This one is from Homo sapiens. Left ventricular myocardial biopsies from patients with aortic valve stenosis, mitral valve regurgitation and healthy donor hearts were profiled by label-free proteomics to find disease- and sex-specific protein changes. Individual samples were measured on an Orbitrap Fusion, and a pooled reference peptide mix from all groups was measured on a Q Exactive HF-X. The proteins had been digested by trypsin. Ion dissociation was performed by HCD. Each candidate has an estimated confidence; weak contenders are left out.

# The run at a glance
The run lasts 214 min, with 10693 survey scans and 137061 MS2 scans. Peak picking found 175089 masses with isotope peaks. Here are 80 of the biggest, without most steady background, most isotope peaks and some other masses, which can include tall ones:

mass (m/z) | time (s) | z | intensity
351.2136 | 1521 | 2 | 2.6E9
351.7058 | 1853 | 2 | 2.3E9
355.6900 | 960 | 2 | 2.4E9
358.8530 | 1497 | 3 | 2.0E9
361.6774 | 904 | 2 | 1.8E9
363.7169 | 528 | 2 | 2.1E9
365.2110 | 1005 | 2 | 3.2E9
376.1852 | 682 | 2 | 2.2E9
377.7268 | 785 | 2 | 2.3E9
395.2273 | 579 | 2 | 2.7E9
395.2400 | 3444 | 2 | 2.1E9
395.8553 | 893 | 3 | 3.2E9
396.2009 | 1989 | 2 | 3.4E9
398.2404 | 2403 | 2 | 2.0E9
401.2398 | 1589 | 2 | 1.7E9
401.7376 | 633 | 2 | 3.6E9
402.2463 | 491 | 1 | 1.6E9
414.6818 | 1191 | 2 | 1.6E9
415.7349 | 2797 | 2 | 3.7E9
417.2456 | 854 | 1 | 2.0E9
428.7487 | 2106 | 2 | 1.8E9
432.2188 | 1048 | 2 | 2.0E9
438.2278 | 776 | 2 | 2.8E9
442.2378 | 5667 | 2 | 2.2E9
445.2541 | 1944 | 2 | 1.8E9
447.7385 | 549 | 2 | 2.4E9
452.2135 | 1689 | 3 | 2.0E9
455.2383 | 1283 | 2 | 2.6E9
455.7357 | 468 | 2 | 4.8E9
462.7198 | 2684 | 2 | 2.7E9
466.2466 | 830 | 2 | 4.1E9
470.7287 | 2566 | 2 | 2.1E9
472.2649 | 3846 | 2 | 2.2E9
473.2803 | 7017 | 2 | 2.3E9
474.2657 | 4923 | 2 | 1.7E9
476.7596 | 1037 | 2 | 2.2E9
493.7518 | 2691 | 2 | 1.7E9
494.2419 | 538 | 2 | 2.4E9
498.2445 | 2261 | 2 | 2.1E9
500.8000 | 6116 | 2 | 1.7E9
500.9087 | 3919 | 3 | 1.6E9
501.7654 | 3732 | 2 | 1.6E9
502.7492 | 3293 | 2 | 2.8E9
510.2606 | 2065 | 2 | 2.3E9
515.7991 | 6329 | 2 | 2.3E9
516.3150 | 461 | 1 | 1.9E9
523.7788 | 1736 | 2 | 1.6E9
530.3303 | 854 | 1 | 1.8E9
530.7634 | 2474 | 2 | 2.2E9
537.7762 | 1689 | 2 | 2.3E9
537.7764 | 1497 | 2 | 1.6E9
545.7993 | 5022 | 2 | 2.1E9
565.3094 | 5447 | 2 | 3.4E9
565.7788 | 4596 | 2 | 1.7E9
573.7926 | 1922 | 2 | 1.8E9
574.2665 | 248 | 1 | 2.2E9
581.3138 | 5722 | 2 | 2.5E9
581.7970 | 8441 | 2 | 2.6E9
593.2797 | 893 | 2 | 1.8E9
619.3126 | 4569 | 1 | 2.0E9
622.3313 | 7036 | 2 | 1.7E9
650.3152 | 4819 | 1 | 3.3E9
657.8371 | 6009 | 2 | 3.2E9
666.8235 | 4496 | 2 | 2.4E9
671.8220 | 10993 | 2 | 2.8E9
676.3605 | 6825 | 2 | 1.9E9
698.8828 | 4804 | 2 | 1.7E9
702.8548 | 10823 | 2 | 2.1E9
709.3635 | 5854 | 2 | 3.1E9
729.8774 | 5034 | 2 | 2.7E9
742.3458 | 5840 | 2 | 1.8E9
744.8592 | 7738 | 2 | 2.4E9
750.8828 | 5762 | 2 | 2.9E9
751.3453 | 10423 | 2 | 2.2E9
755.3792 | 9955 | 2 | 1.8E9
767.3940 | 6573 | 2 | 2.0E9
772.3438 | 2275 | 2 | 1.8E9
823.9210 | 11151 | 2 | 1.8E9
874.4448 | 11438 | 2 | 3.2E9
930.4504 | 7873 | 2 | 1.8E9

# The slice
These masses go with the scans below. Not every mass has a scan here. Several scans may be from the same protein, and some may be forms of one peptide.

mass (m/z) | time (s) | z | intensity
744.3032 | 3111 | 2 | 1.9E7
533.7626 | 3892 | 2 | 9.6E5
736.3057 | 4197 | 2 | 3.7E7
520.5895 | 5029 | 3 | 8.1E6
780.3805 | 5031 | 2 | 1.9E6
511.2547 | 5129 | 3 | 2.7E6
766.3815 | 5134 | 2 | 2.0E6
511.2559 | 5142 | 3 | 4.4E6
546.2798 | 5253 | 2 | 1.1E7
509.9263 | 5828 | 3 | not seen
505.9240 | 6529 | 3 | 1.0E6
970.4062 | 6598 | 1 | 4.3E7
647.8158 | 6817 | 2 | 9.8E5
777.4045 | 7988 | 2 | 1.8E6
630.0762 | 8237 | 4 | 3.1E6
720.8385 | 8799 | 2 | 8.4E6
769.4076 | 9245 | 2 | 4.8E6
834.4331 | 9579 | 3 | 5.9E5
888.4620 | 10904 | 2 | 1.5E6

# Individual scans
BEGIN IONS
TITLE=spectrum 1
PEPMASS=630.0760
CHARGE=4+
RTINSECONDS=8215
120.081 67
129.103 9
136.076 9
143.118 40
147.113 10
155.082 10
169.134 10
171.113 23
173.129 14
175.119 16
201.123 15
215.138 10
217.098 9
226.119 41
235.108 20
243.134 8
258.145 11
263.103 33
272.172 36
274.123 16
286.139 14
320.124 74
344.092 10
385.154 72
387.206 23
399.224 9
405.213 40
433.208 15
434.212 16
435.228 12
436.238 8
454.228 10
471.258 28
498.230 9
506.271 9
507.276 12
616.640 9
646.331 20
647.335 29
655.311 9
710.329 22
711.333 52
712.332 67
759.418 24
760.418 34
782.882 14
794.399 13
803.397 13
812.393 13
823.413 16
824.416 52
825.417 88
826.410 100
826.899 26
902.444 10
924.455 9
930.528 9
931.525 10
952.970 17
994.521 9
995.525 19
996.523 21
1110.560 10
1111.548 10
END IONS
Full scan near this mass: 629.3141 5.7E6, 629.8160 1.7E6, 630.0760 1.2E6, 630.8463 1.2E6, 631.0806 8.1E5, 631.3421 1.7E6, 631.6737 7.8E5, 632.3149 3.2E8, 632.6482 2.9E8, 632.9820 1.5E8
Best candidate: VASIEIGPVSGQIM(ox)HAVGEEGGHVK
Est. probability: 90%
Source protein: Titin (TTN, Q8WZ42)
Peak labels: y1-H2O+ (129.10); a2+ (143.12); y1+ (147.11); b2+ (171.11); b3+ (258.15); y18+++ (616.64); y15++ (782.88); y8+ (812.39); y18++ (924.46); y19++ (952.97)

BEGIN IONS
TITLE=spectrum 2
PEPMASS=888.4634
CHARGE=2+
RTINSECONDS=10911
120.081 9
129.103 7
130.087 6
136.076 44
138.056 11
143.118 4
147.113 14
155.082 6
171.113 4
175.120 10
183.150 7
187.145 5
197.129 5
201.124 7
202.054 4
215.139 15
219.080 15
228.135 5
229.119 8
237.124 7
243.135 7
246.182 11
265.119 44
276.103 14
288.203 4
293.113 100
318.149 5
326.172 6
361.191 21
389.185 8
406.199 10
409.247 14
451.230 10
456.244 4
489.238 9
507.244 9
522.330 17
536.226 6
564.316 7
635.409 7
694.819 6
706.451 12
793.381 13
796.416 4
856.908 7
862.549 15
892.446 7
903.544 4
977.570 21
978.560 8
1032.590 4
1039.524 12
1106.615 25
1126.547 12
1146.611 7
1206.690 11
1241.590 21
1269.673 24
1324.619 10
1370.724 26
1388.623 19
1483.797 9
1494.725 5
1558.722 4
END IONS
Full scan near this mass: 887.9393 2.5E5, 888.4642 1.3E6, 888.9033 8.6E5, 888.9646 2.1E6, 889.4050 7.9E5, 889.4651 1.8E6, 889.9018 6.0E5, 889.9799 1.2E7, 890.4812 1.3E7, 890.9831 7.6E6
Best candidate: YEITYEDGVAILYVK
Est. probability: 99%
Source protein: Titin (TTN, Q8WZ42)
Peak labels: y1-H2O+ (129.10); y1-NH3+ (130.09); imm. Y (136.08); int. VA-CO (143.12); y1+ (147.11); int. VA (171.11); int. IT-CO (187.15); int. IT-H2O (197.13); int. IT (215.14); int. GVA (228.14); int. EI (243.14); y2+ (246.18); a2+ (265.12); b2+ (293.11); b3+ (406.20); y3+ (409.25); b4-H2O+ (489.24); b4+ (507.24); y4+ (522.33); y5+ (635.41); y6+ (706.45); y8+ (862.55); y9+ (977.57); y10+ (1106.62); y11+ (1269.67); y12+ (1370.72); y13+ (1483.80)

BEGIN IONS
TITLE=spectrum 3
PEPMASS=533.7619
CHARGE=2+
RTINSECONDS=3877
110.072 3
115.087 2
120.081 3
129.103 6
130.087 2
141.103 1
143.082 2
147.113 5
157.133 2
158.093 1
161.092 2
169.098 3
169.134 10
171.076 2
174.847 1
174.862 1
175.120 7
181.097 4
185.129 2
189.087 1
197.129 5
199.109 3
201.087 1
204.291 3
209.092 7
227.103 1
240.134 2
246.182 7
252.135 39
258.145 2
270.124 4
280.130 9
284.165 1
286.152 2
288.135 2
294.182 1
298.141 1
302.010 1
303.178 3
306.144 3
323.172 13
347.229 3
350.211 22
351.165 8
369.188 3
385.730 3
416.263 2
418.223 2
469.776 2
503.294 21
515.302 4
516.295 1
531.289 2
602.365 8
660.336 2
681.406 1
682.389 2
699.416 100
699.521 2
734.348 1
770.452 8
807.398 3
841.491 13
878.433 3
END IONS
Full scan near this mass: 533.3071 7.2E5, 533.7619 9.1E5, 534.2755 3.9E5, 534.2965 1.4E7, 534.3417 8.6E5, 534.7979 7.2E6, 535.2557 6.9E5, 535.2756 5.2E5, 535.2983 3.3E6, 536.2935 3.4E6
Best candidate: TSAFELNER
Est. probability: 85%
Source protein: Titin (TTN, Q8WZ42)
Peak labels: imm. F (120.08); y1-NH3+ (158.09); a2+ (161.09); b2-H2O+ (171.08); y1+ (175.12); b2+ (189.09); y2-H2O+ (286.15); y4+ (531.29); y5+ (660.34); y6+ (807.40); y7+ (878.43)

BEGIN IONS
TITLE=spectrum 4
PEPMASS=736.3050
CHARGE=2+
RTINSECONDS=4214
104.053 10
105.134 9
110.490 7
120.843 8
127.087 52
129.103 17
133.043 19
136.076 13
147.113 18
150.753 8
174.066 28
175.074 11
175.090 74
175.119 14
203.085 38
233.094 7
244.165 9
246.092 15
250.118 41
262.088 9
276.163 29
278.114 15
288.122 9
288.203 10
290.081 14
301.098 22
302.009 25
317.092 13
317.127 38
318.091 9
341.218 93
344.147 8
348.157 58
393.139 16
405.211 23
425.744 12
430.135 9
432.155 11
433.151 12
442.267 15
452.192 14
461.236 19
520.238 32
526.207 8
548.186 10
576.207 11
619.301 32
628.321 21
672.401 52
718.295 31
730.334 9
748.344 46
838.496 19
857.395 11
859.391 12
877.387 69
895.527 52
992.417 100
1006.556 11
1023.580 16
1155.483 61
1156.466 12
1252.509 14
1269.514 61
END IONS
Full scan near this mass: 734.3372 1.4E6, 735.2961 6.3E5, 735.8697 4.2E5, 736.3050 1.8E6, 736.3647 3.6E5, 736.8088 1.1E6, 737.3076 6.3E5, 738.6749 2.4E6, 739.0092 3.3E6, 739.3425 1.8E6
Best candidate: AMNYDEEVDETR
Est. probability: 99%
Source protein: Titin (TTN, Q8WZ42)
Peak labels: imm. M (104.05); imm. Y (136.08); a2+ (175.09); y1+ (175.12); b2+ (203.09); int. MN (246.09); int. NY-CO (250.12); y2+ (276.16); int. NY (278.11); b3+ (317.13); int. EVD (344.15); int. NYD (393.14); y3+ (405.21); y4+ (520.24); y5+ (619.30); y6-H2O+ (730.33); y6+ (748.34); y7-H2O+ (859.39); y7+ (877.39); y8+ (992.42); y9+ (1155.48); y10-NH3+ (1252.51); y10+ (1269.51)
Another precursor seems to contribute: GTC(cam)EQGPSIVTPPK/2 at m/z 735.87, with y1+ (147.11); y2+ (244.17); y3+ (341.22); y4+ (442.27); b5+ (576.21); y8+ (838.50); y9+ (895.53); y10+ (1023.58)

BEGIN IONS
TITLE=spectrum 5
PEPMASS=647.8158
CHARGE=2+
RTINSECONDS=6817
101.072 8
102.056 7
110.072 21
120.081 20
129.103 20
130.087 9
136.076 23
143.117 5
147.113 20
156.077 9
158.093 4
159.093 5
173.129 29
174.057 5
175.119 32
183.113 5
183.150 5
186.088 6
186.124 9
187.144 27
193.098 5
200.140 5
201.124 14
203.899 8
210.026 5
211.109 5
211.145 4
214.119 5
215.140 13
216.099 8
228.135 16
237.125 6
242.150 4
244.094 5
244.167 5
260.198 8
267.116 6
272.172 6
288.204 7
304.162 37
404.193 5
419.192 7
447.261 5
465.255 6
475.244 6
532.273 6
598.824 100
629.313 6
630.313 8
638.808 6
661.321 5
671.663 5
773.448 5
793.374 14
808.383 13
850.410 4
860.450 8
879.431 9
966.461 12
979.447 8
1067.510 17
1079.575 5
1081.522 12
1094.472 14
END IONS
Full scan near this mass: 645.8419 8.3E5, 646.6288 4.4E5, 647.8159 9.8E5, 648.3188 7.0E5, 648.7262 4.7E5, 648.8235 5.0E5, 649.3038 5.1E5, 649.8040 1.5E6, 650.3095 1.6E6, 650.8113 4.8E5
Best candidate: INTSAFELN(deam)ER
Est. probability: 99%
Source protein: Titin (TTN, Q8WZ42)
Peak labels: imm. E (102.06); imm. F (120.08); y1-NH3+ (158.09); y1+ (175.12); a2+ (200.14); b2-NH3+ (211.11); b2+ (228.14); y2+ (304.16); y3+ (419.19); y4+ (532.27); prec-H2O++ (638.81); y5+ (661.32); y6+ (808.38); y7+ (879.43); y8+ (966.46); y9+ (1067.51)

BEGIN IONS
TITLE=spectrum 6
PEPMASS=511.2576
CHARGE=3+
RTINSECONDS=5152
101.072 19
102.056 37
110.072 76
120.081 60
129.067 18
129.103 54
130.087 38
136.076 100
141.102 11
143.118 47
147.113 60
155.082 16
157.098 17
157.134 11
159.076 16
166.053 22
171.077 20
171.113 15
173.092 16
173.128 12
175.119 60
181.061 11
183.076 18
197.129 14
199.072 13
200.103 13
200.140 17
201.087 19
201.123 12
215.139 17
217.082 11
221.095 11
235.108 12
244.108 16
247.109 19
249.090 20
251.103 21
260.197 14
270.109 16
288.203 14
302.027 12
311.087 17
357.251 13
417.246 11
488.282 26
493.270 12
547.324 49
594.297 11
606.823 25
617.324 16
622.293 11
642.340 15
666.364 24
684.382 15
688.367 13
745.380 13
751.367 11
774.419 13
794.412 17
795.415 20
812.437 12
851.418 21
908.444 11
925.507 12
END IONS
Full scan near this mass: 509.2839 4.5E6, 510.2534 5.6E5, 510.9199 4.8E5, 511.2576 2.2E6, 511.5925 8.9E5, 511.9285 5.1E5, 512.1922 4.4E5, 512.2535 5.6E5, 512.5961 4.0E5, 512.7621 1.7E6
Best candidate: M(ox)TASEALQHPW(kyn)LK
Est. probability: 90%
Source protein: Titin (TTN, Q8WZ42)
Peak labels: imm. Q (101.07); imm. E (102.06); imm. H (110.07); y1-H2O+ (129.10); y1-NH3+ (130.09); y1+ (147.11); a2+ (221.10); b2+ (249.09); y2+ (260.20); y4+ (547.32); y10++ (606.82); y11++ (642.34); y5+ (684.38); y6-NH3+ (795.42); y6+ (812.44)

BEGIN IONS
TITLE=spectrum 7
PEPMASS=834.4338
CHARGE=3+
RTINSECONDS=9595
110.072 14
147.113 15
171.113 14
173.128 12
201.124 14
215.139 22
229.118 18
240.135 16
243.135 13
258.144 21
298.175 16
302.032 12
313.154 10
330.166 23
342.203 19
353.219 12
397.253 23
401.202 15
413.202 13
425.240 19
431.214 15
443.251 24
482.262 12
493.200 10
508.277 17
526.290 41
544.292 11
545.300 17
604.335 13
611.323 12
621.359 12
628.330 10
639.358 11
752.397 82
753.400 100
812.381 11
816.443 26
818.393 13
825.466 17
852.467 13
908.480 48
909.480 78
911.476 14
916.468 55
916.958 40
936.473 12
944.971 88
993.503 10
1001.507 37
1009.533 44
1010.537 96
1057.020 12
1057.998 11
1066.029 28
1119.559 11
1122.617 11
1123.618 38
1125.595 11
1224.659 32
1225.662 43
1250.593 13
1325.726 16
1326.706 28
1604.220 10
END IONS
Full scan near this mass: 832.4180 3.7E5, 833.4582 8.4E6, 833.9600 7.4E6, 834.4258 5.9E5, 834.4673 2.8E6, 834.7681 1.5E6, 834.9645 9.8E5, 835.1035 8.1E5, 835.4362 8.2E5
Against scan 1, the neutral mass is about 16.00 Da lighter. The peaks in common include that scan's b2+, b3+, y1+ and y8+. Shifted by that mass, divided by the ion's charge: that scan's y18++ to 916.47, y19++ to 944.97.
Best candidate: VASIEIGPVSGQIMHAVGEEGGHVK
Est. probability: 99%
Source protein: Titin (TTN, Q8WZ42)
Peak labels: imm. H (110.07); y1+ (147.11); b2+ (171.11); b3-H2O+ (240.14); b3+ (258.14); int. SIE (330.17); b4-H2O+ (353.22); int. ASIE (401.20); int. SIEI (443.25); b5-H2O+ (482.26); y8+ (812.38); y16++ (818.39); y9+ (911.48); y18++ (916.47); y19-NH3++ (936.47); y19++ (944.97); y20++ (1001.51); b11+ (1010.54); y21-H2O++ (1057.02); y21++ (1066.03); y11+ (1119.56); y12+ (1250.59)

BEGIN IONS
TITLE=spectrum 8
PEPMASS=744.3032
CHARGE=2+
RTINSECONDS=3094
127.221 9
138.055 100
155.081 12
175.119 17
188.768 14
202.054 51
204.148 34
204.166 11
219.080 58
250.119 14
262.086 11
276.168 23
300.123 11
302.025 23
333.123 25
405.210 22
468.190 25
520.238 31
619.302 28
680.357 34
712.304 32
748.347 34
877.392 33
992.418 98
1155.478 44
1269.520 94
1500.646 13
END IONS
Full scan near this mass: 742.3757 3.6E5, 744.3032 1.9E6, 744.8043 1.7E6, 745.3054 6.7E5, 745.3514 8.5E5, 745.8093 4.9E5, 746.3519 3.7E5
Compared with scan 4, the neutral mass is about 16.00 Da heavier. Shared peaks include scan 4's y3+, y4+, y5+, y6+, y7+, y8+, y9+ and y10+. Shifted by that mass: that scan's b2+ to 219.08, b3+ to 333.12.
Best candidate: AM(ox)NYDEEVDETR
Est. probability: 99%
Source protein: Titin (TTN, Q8WZ42)
Peak labels: b2-CH4SO+ (155.08); y1+ (175.12); b2+ (219.08); int. M(ox)N (262.09); y2+ (276.17); b3+ (333.12); y3+ (405.21); y4+ (520.24); y5+ (619.30); prec-CH4SO++ (712.30); y6+ (748.35); y7+ (877.39); y8+ (992.42); y9+ (1155.48); y10+ (1269.52)

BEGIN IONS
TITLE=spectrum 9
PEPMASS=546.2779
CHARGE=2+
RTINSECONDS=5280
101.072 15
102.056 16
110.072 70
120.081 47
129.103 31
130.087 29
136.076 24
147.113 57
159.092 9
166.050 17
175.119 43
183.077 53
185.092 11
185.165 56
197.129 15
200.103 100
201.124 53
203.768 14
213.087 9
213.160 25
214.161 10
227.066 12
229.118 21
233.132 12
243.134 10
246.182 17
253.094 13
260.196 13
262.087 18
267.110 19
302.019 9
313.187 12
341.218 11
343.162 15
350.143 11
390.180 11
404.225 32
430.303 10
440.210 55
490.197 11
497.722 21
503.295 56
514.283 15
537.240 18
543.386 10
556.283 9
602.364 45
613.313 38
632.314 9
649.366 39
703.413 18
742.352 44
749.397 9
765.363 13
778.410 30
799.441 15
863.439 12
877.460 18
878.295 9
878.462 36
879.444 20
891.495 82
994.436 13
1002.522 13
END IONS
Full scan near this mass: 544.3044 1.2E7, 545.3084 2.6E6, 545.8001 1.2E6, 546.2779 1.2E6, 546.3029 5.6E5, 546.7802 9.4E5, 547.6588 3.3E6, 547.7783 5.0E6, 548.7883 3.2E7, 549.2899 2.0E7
Best candidate: DLNM(ox)VVSAAR
Est. probability: 99%
Source protein: Titin (TTN, Q8WZ42)
Peak labels: y1+ (175.12); a2+ (201.12); b2+ (229.12); b3+ (343.16); y4+ (404.23); b4+ (490.20); y5+ (503.30); prec-CH4SO++ (514.28); y6+ (602.36); y7+ (749.40); y8-CH4SO+ (799.44); y8+ (863.44)

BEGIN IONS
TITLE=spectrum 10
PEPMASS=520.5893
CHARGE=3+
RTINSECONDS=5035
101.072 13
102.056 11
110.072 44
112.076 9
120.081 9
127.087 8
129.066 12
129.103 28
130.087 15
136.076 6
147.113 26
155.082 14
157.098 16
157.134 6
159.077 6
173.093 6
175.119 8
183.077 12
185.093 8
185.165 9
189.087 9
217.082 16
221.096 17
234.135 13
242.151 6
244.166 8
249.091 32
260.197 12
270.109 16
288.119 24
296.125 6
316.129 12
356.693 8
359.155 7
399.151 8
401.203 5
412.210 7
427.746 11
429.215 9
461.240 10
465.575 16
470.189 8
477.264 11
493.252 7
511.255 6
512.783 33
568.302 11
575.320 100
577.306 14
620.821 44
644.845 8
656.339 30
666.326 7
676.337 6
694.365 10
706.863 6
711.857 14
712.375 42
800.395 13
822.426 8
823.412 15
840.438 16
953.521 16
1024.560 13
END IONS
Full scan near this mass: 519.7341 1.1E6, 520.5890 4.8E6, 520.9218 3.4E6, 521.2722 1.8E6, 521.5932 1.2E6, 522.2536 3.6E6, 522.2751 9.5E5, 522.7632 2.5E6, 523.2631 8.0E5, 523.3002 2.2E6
Against scan 6, this peptide measures about 28.00 Da heavier. The peaks in common include scan 6's b2+, y1+ and y2+. Shifted by that mass, divided by the ion's charge: scan 6's y4+ to 575.32, y5+ to 712.38, y6+ to 840.44, y10++ to 620.82, y11++ to 656.34.
Best candidate: M(ox)TASEALQHPW(diox)LK
Est. probability: 90%
Source protein: Titin (TTN, Q8WZ42)
Peak labels: imm. Q (101.07); imm. E (102.06); imm. H (110.07); y1-H2O+ (129.10); y1-NH3+ (130.09); y1+ (147.11); int. TA-H2O (155.08); int. AS (159.08); int. TA (173.09); b2-CH4SO+ (185.09); int. SE-CO (189.09); int. SE (217.08); a2+ (221.10); int. LQ (242.15); b2+ (249.09); y2+ (260.20); int. ASE-H2O (270.11); int. ASE (288.12); int. PW(diox) (316.13); y5++ (356.69); int. ASEA (359.16); int. SEAL (401.20); y6-NH3++ (412.21); int. PW(diox)L (429.22); y3-NH3+ (461.24); y7++ (477.26); y8++ (512.78); y9-H2O++ (568.30); y4+ (575.32); y9++ (577.31); y10++ (620.82); y11++ (656.34); y12++ (706.86); y5+ (712.38); y6-NH3+ (823.41); y6+ (840.44); y7+ (953.52); y8+ (1024.56)

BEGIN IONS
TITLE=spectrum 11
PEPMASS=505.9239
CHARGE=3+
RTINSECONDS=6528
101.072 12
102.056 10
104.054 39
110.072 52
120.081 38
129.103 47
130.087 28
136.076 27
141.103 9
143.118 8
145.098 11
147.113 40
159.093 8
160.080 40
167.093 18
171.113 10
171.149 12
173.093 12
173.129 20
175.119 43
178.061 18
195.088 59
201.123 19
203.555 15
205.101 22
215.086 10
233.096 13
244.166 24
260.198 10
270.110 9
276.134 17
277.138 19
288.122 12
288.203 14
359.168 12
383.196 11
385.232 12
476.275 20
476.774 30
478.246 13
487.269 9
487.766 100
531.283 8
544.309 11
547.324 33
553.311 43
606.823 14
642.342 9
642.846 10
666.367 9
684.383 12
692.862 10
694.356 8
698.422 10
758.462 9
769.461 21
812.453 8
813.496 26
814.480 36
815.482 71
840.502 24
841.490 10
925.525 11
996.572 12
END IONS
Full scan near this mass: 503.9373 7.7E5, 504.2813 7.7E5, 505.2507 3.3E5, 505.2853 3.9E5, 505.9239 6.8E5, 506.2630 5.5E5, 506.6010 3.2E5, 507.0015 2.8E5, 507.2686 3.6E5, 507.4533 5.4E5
Compared with scan 6, this peptide measures about 16.00 Da lighter. Recurring here: scan 6's y1+, y2+, y4+, y5+, y6+, y10++ and y11++. Moved by the same mass: scan 6's b2+ to 233.10.
Best candidate: MTASEALQHPW(kyn)LK
Est. probability: 90%
Source protein: Titin (TTN, Q8WZ42)
Peak labels: imm. Q (101.07); imm. E (102.06); imm. M (104.05); imm. H (110.07); y1-H2O+ (129.10); y1-NH3+ (130.09); y1+ (147.11); imm. W (159.09); a2+ (205.10); b2-H2O+ (215.09); b2+ (233.10); y2+ (260.20); a3+ (276.13); y4+ (547.32); y10++ (606.82); y11++ (642.34); y11++ isotope (642.85); y5+ (684.38); y12++ (692.86); y6+ (812.45); y7+ (925.53); y8+ (996.57)

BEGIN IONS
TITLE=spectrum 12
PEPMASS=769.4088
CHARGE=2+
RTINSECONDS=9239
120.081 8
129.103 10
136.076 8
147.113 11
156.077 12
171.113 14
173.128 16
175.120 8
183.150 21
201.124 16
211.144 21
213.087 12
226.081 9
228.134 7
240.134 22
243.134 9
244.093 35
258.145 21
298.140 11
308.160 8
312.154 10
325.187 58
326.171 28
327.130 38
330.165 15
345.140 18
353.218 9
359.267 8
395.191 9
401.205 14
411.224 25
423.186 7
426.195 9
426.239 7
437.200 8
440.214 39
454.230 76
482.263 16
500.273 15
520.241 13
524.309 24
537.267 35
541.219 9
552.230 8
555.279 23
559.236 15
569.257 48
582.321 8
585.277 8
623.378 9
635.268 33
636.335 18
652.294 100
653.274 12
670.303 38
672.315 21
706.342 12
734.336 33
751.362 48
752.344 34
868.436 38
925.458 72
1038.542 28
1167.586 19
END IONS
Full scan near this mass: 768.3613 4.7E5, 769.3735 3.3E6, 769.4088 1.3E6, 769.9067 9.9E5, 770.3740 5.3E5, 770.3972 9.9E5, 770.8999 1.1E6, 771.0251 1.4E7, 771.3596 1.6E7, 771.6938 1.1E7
Relative to scan 7, this peptide measures about 963.48 Da lighter. The peaks in common include that scan's b2+ and b3+. Moved by the same mass: that scan's y11+ to 156.08 (y1+ here).
Best candidate: VASIEIGPVSGQIMH
Est. probability: 99%
Source protein: Titin (TTN, Q8WZ42)
Peak labels: y1+ (156.08); b2+ (171.11); b3-H2O+ (240.13); b3+ (258.15); int. SIE-H2O (312.15); int. SIE (330.17); b4-H2O+ (353.22); int. ASIE (401.21); y9-H2O++ (454.23); b5-H2O+ (482.26); b5+ (500.27); int. PVSGQI (582.32); y5+ (585.28); y6+ (672.32); y8+ (868.44); y9+ (925.46); y10+ (1038.54); y11+ (1167.59)

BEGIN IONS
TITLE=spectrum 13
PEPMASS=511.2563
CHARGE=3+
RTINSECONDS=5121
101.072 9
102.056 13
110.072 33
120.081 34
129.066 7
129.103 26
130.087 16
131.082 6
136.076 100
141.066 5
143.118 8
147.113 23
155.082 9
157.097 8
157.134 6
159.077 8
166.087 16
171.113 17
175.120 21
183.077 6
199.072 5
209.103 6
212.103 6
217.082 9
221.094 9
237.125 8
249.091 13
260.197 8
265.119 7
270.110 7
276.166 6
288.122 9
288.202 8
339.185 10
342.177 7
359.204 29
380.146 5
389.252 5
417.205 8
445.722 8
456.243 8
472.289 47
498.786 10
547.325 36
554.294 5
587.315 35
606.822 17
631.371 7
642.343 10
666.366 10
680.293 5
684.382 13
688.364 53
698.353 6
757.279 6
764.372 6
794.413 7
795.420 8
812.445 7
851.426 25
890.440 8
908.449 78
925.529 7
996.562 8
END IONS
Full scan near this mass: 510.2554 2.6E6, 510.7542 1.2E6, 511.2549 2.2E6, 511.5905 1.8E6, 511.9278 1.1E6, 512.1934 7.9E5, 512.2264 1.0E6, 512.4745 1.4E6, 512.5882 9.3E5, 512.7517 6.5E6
The same precursor as scan 6. Shared peaks include that scan's b2+, y1+, y2+, y4+, y5+, y6+, y10++ and y11++.
Best candidate: M(ox)TASEALQHPW(kyn)LK
Est. probability: 90%
Source protein: Titin (TTN, Q8WZ42)
Peak labels: imm. Q (101.07); imm. E (102.06); imm. H (110.07); y1-H2O+ (129.10); y1-NH3+ (130.09); y1+ (147.11); a2+ (221.09); b2+ (249.09); y2+ (260.20); int. ASE-H2O (270.11); int. ASE (288.12); y8++ (498.79); y4+ (547.33); y9-H2O++ (554.29); y10++ (606.82); y11++ (642.34); y5+ (684.38); y6-NH3+ (795.42); y6+ (812.45); y7+ (925.53); y8+ (996.56)

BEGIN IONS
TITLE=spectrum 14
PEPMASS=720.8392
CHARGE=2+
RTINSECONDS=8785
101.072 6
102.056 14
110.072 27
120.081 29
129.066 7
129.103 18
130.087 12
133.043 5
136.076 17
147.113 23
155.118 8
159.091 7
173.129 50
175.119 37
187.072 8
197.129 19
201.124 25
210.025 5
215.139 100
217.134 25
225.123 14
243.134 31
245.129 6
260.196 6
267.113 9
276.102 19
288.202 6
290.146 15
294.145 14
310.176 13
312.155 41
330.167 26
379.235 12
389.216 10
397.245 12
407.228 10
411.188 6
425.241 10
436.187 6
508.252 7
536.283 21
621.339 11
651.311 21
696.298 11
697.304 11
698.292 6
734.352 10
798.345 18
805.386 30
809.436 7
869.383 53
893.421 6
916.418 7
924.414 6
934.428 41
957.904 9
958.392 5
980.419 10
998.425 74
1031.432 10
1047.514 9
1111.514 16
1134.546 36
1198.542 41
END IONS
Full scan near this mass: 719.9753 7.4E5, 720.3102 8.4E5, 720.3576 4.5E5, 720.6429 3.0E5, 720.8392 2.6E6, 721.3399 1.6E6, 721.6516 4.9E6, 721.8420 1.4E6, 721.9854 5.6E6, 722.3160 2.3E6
Best candidate: EISIEAM(ox)DFVDR
Est. probability: 99%
Source protein: Titin (TTN, Q8WZ42)
Peak labels: a1+ (102.06); imm. F (120.08); int. IS-CO (173.13); y1+ (175.12); int. IS (201.12); a2+ (215.14); b2-H2O+ (225.12); b2+ (243.13); y2+ (290.15); b3-H2O+ (312.16); b3+ (330.17); y3+ (389.22); b4-H2O+ (425.24); y4+ (536.28); y5+ (651.31); y6-CH4SO+ (734.35); y6+ (798.35); y7-CH4SO+ (805.39); y7+ (869.38); y8-CH4SO+ (934.43); y8-H2O+ (980.42); y8+ (998.43); y9-CH4SO+ (1047.51); y9+ (1111.51); y10-CH4SO+ (1134.55); y10+ (1198.54)

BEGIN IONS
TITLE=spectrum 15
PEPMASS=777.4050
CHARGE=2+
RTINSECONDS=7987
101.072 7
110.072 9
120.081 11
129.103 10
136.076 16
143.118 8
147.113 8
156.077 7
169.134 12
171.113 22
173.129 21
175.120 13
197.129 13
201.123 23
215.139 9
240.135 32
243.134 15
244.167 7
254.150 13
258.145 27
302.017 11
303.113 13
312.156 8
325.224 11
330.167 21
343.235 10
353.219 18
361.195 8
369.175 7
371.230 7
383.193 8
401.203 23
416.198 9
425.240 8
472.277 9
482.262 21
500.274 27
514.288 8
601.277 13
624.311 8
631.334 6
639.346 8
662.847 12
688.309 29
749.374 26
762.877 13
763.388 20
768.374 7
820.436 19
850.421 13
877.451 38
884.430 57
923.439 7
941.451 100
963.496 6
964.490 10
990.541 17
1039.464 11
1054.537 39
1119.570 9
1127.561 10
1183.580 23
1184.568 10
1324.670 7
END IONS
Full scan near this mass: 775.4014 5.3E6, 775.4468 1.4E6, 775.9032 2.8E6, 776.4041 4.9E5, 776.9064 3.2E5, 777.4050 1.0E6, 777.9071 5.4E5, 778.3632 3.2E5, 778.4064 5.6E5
Compared with scan 12, the neutral mass is about 15.99 Da heavier. The peaks in common include scan 12's b2+, b3+, b5+ and y1+. Moved by the same mass: scan 12's y5+ to 601.28, y6+ to 688.31, y8+ to 884.43, y9+ to 941.45, y10+ to 1054.54.
Best candidate: VASIEIGPVSGQIM(ox)H
Est. probability: 99%
Source protein: Titin (TTN, Q8WZ42)
Peak labels: imm. Q (101.07); imm. H (110.07); a2+ (143.12); y1+ (156.08); int. PV-CO (169.13); b2+ (171.11); int. SI-CO (173.13); int. PV (197.13); int. SI (201.12); int. IE-CO (215.14); b3-H2O+ (240.14); int. IE (243.13); int. GPV (254.15); b3+ (258.15); y2+ (303.11); int. SIE-H2O (312.16); int. SIE (330.17); a4+ (343.24); b4-H2O+ (353.22); b4+ (371.23); int. ASIE (401.20); y3+ (416.20); a5+ (472.28); b5-H2O+ (482.26); b5+ (500.27); y5+ (601.28); y6-CH4SO+ (624.31); y6+ (688.31); y8-CH4SO+ (820.44); y9-CH4SO+ (877.45); y8+ (884.43); y9-H2O+ (923.44); y9+ (941.45); y10-CH4SO+ (990.54); y10+ (1054.54); y11+ (1183.58)

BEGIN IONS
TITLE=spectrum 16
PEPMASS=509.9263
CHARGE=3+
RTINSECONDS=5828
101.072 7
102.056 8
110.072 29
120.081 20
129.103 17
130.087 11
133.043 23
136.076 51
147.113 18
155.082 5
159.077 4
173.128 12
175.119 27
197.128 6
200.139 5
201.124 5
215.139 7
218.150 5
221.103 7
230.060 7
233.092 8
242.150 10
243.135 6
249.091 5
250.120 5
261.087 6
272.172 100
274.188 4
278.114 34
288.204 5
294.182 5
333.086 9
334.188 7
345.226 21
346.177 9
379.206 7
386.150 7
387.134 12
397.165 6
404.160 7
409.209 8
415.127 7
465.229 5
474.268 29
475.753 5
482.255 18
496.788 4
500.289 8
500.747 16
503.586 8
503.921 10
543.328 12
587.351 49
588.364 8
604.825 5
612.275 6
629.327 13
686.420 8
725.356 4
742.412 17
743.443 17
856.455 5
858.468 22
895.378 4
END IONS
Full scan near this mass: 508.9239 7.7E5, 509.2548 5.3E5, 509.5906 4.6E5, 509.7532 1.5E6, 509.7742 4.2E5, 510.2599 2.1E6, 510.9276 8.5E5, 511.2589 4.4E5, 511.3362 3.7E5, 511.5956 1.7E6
Against scan 13, the neutral mass is about 3.99 Da lighter. The peaks in common include that scan's b2+ and y1+. Moved by the same mass, divided by the ion's charge: that scan's y4+ to 543.33, y8++ to 496.79, y10++ to 604.83.
Best candidate: M(ox)TASEALQHPWLK
Est. probability: 90%
Source protein: Titin (TTN, Q8WZ42)
Peak labels: imm. Q (101.07); imm. E (102.06); imm. H (110.07); y1-H2O+ (129.10); y1-NH3+ (130.09); y1+ (147.11); b2+ (249.09); y4++ (272.17); y8++ (496.79); prec-H2O+++ (503.92); y4+ (543.33); y10++ (604.83)

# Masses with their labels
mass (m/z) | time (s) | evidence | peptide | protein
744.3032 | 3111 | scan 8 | AM(ox)NYDEEVDETR | TTN
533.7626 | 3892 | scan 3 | TSAFELNER | TTN
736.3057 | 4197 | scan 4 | AMNYDEEVDETR | TTN
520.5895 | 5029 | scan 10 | M(ox)TASEALQHPW(diox)LK | TTN
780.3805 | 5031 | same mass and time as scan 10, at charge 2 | M(ox)TASEALQHPW(diox)LK | TTN
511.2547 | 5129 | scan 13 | M(ox)TASEALQHPW(kyn)LK | TTN
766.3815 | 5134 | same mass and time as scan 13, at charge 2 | M(ox)TASEALQHPW(kyn)LK | TTN
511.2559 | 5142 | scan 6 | M(ox)TASEALQHPW(kyn)LK | TTN
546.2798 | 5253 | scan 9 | DLNM(ox)VVSAAR | TTN
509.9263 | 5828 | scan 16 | M(ox)TASEALQHPWLK | TTN
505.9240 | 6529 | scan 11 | MTASEALQHPW(kyn)LK | TTN
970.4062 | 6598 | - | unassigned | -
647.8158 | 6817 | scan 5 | INTSAFELN(deam)ER | TTN
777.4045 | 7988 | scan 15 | VASIEIGPVSGQIM(ox)H | TTN
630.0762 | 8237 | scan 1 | VASIEIGPVSGQIM(ox)HAVGEEGGHVK | TTN
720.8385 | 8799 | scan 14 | EISIEAM(ox)DFVDR | TTN
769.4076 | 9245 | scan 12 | VASIEIGPVSGQIMH | TTN
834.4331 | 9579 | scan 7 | VASIEIGPVSGQIMHAVGEEGGHVK | TTN
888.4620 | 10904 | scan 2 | YEITYEDGVAILYVK | TTN

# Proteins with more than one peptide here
- Scans 1, 2, 3, 4, 5, 6, 7, 8, 9, 10, 11, 12, 13, 14, 15 and 16: 9 peptides of Titin (TTN, Q8WZ42). These scans cover residues 32148-32159, 32263-32273, 32400-32411, 32421-32433, 32460-32469, 32489-32513 and 32542-32556 of its 34350 residues.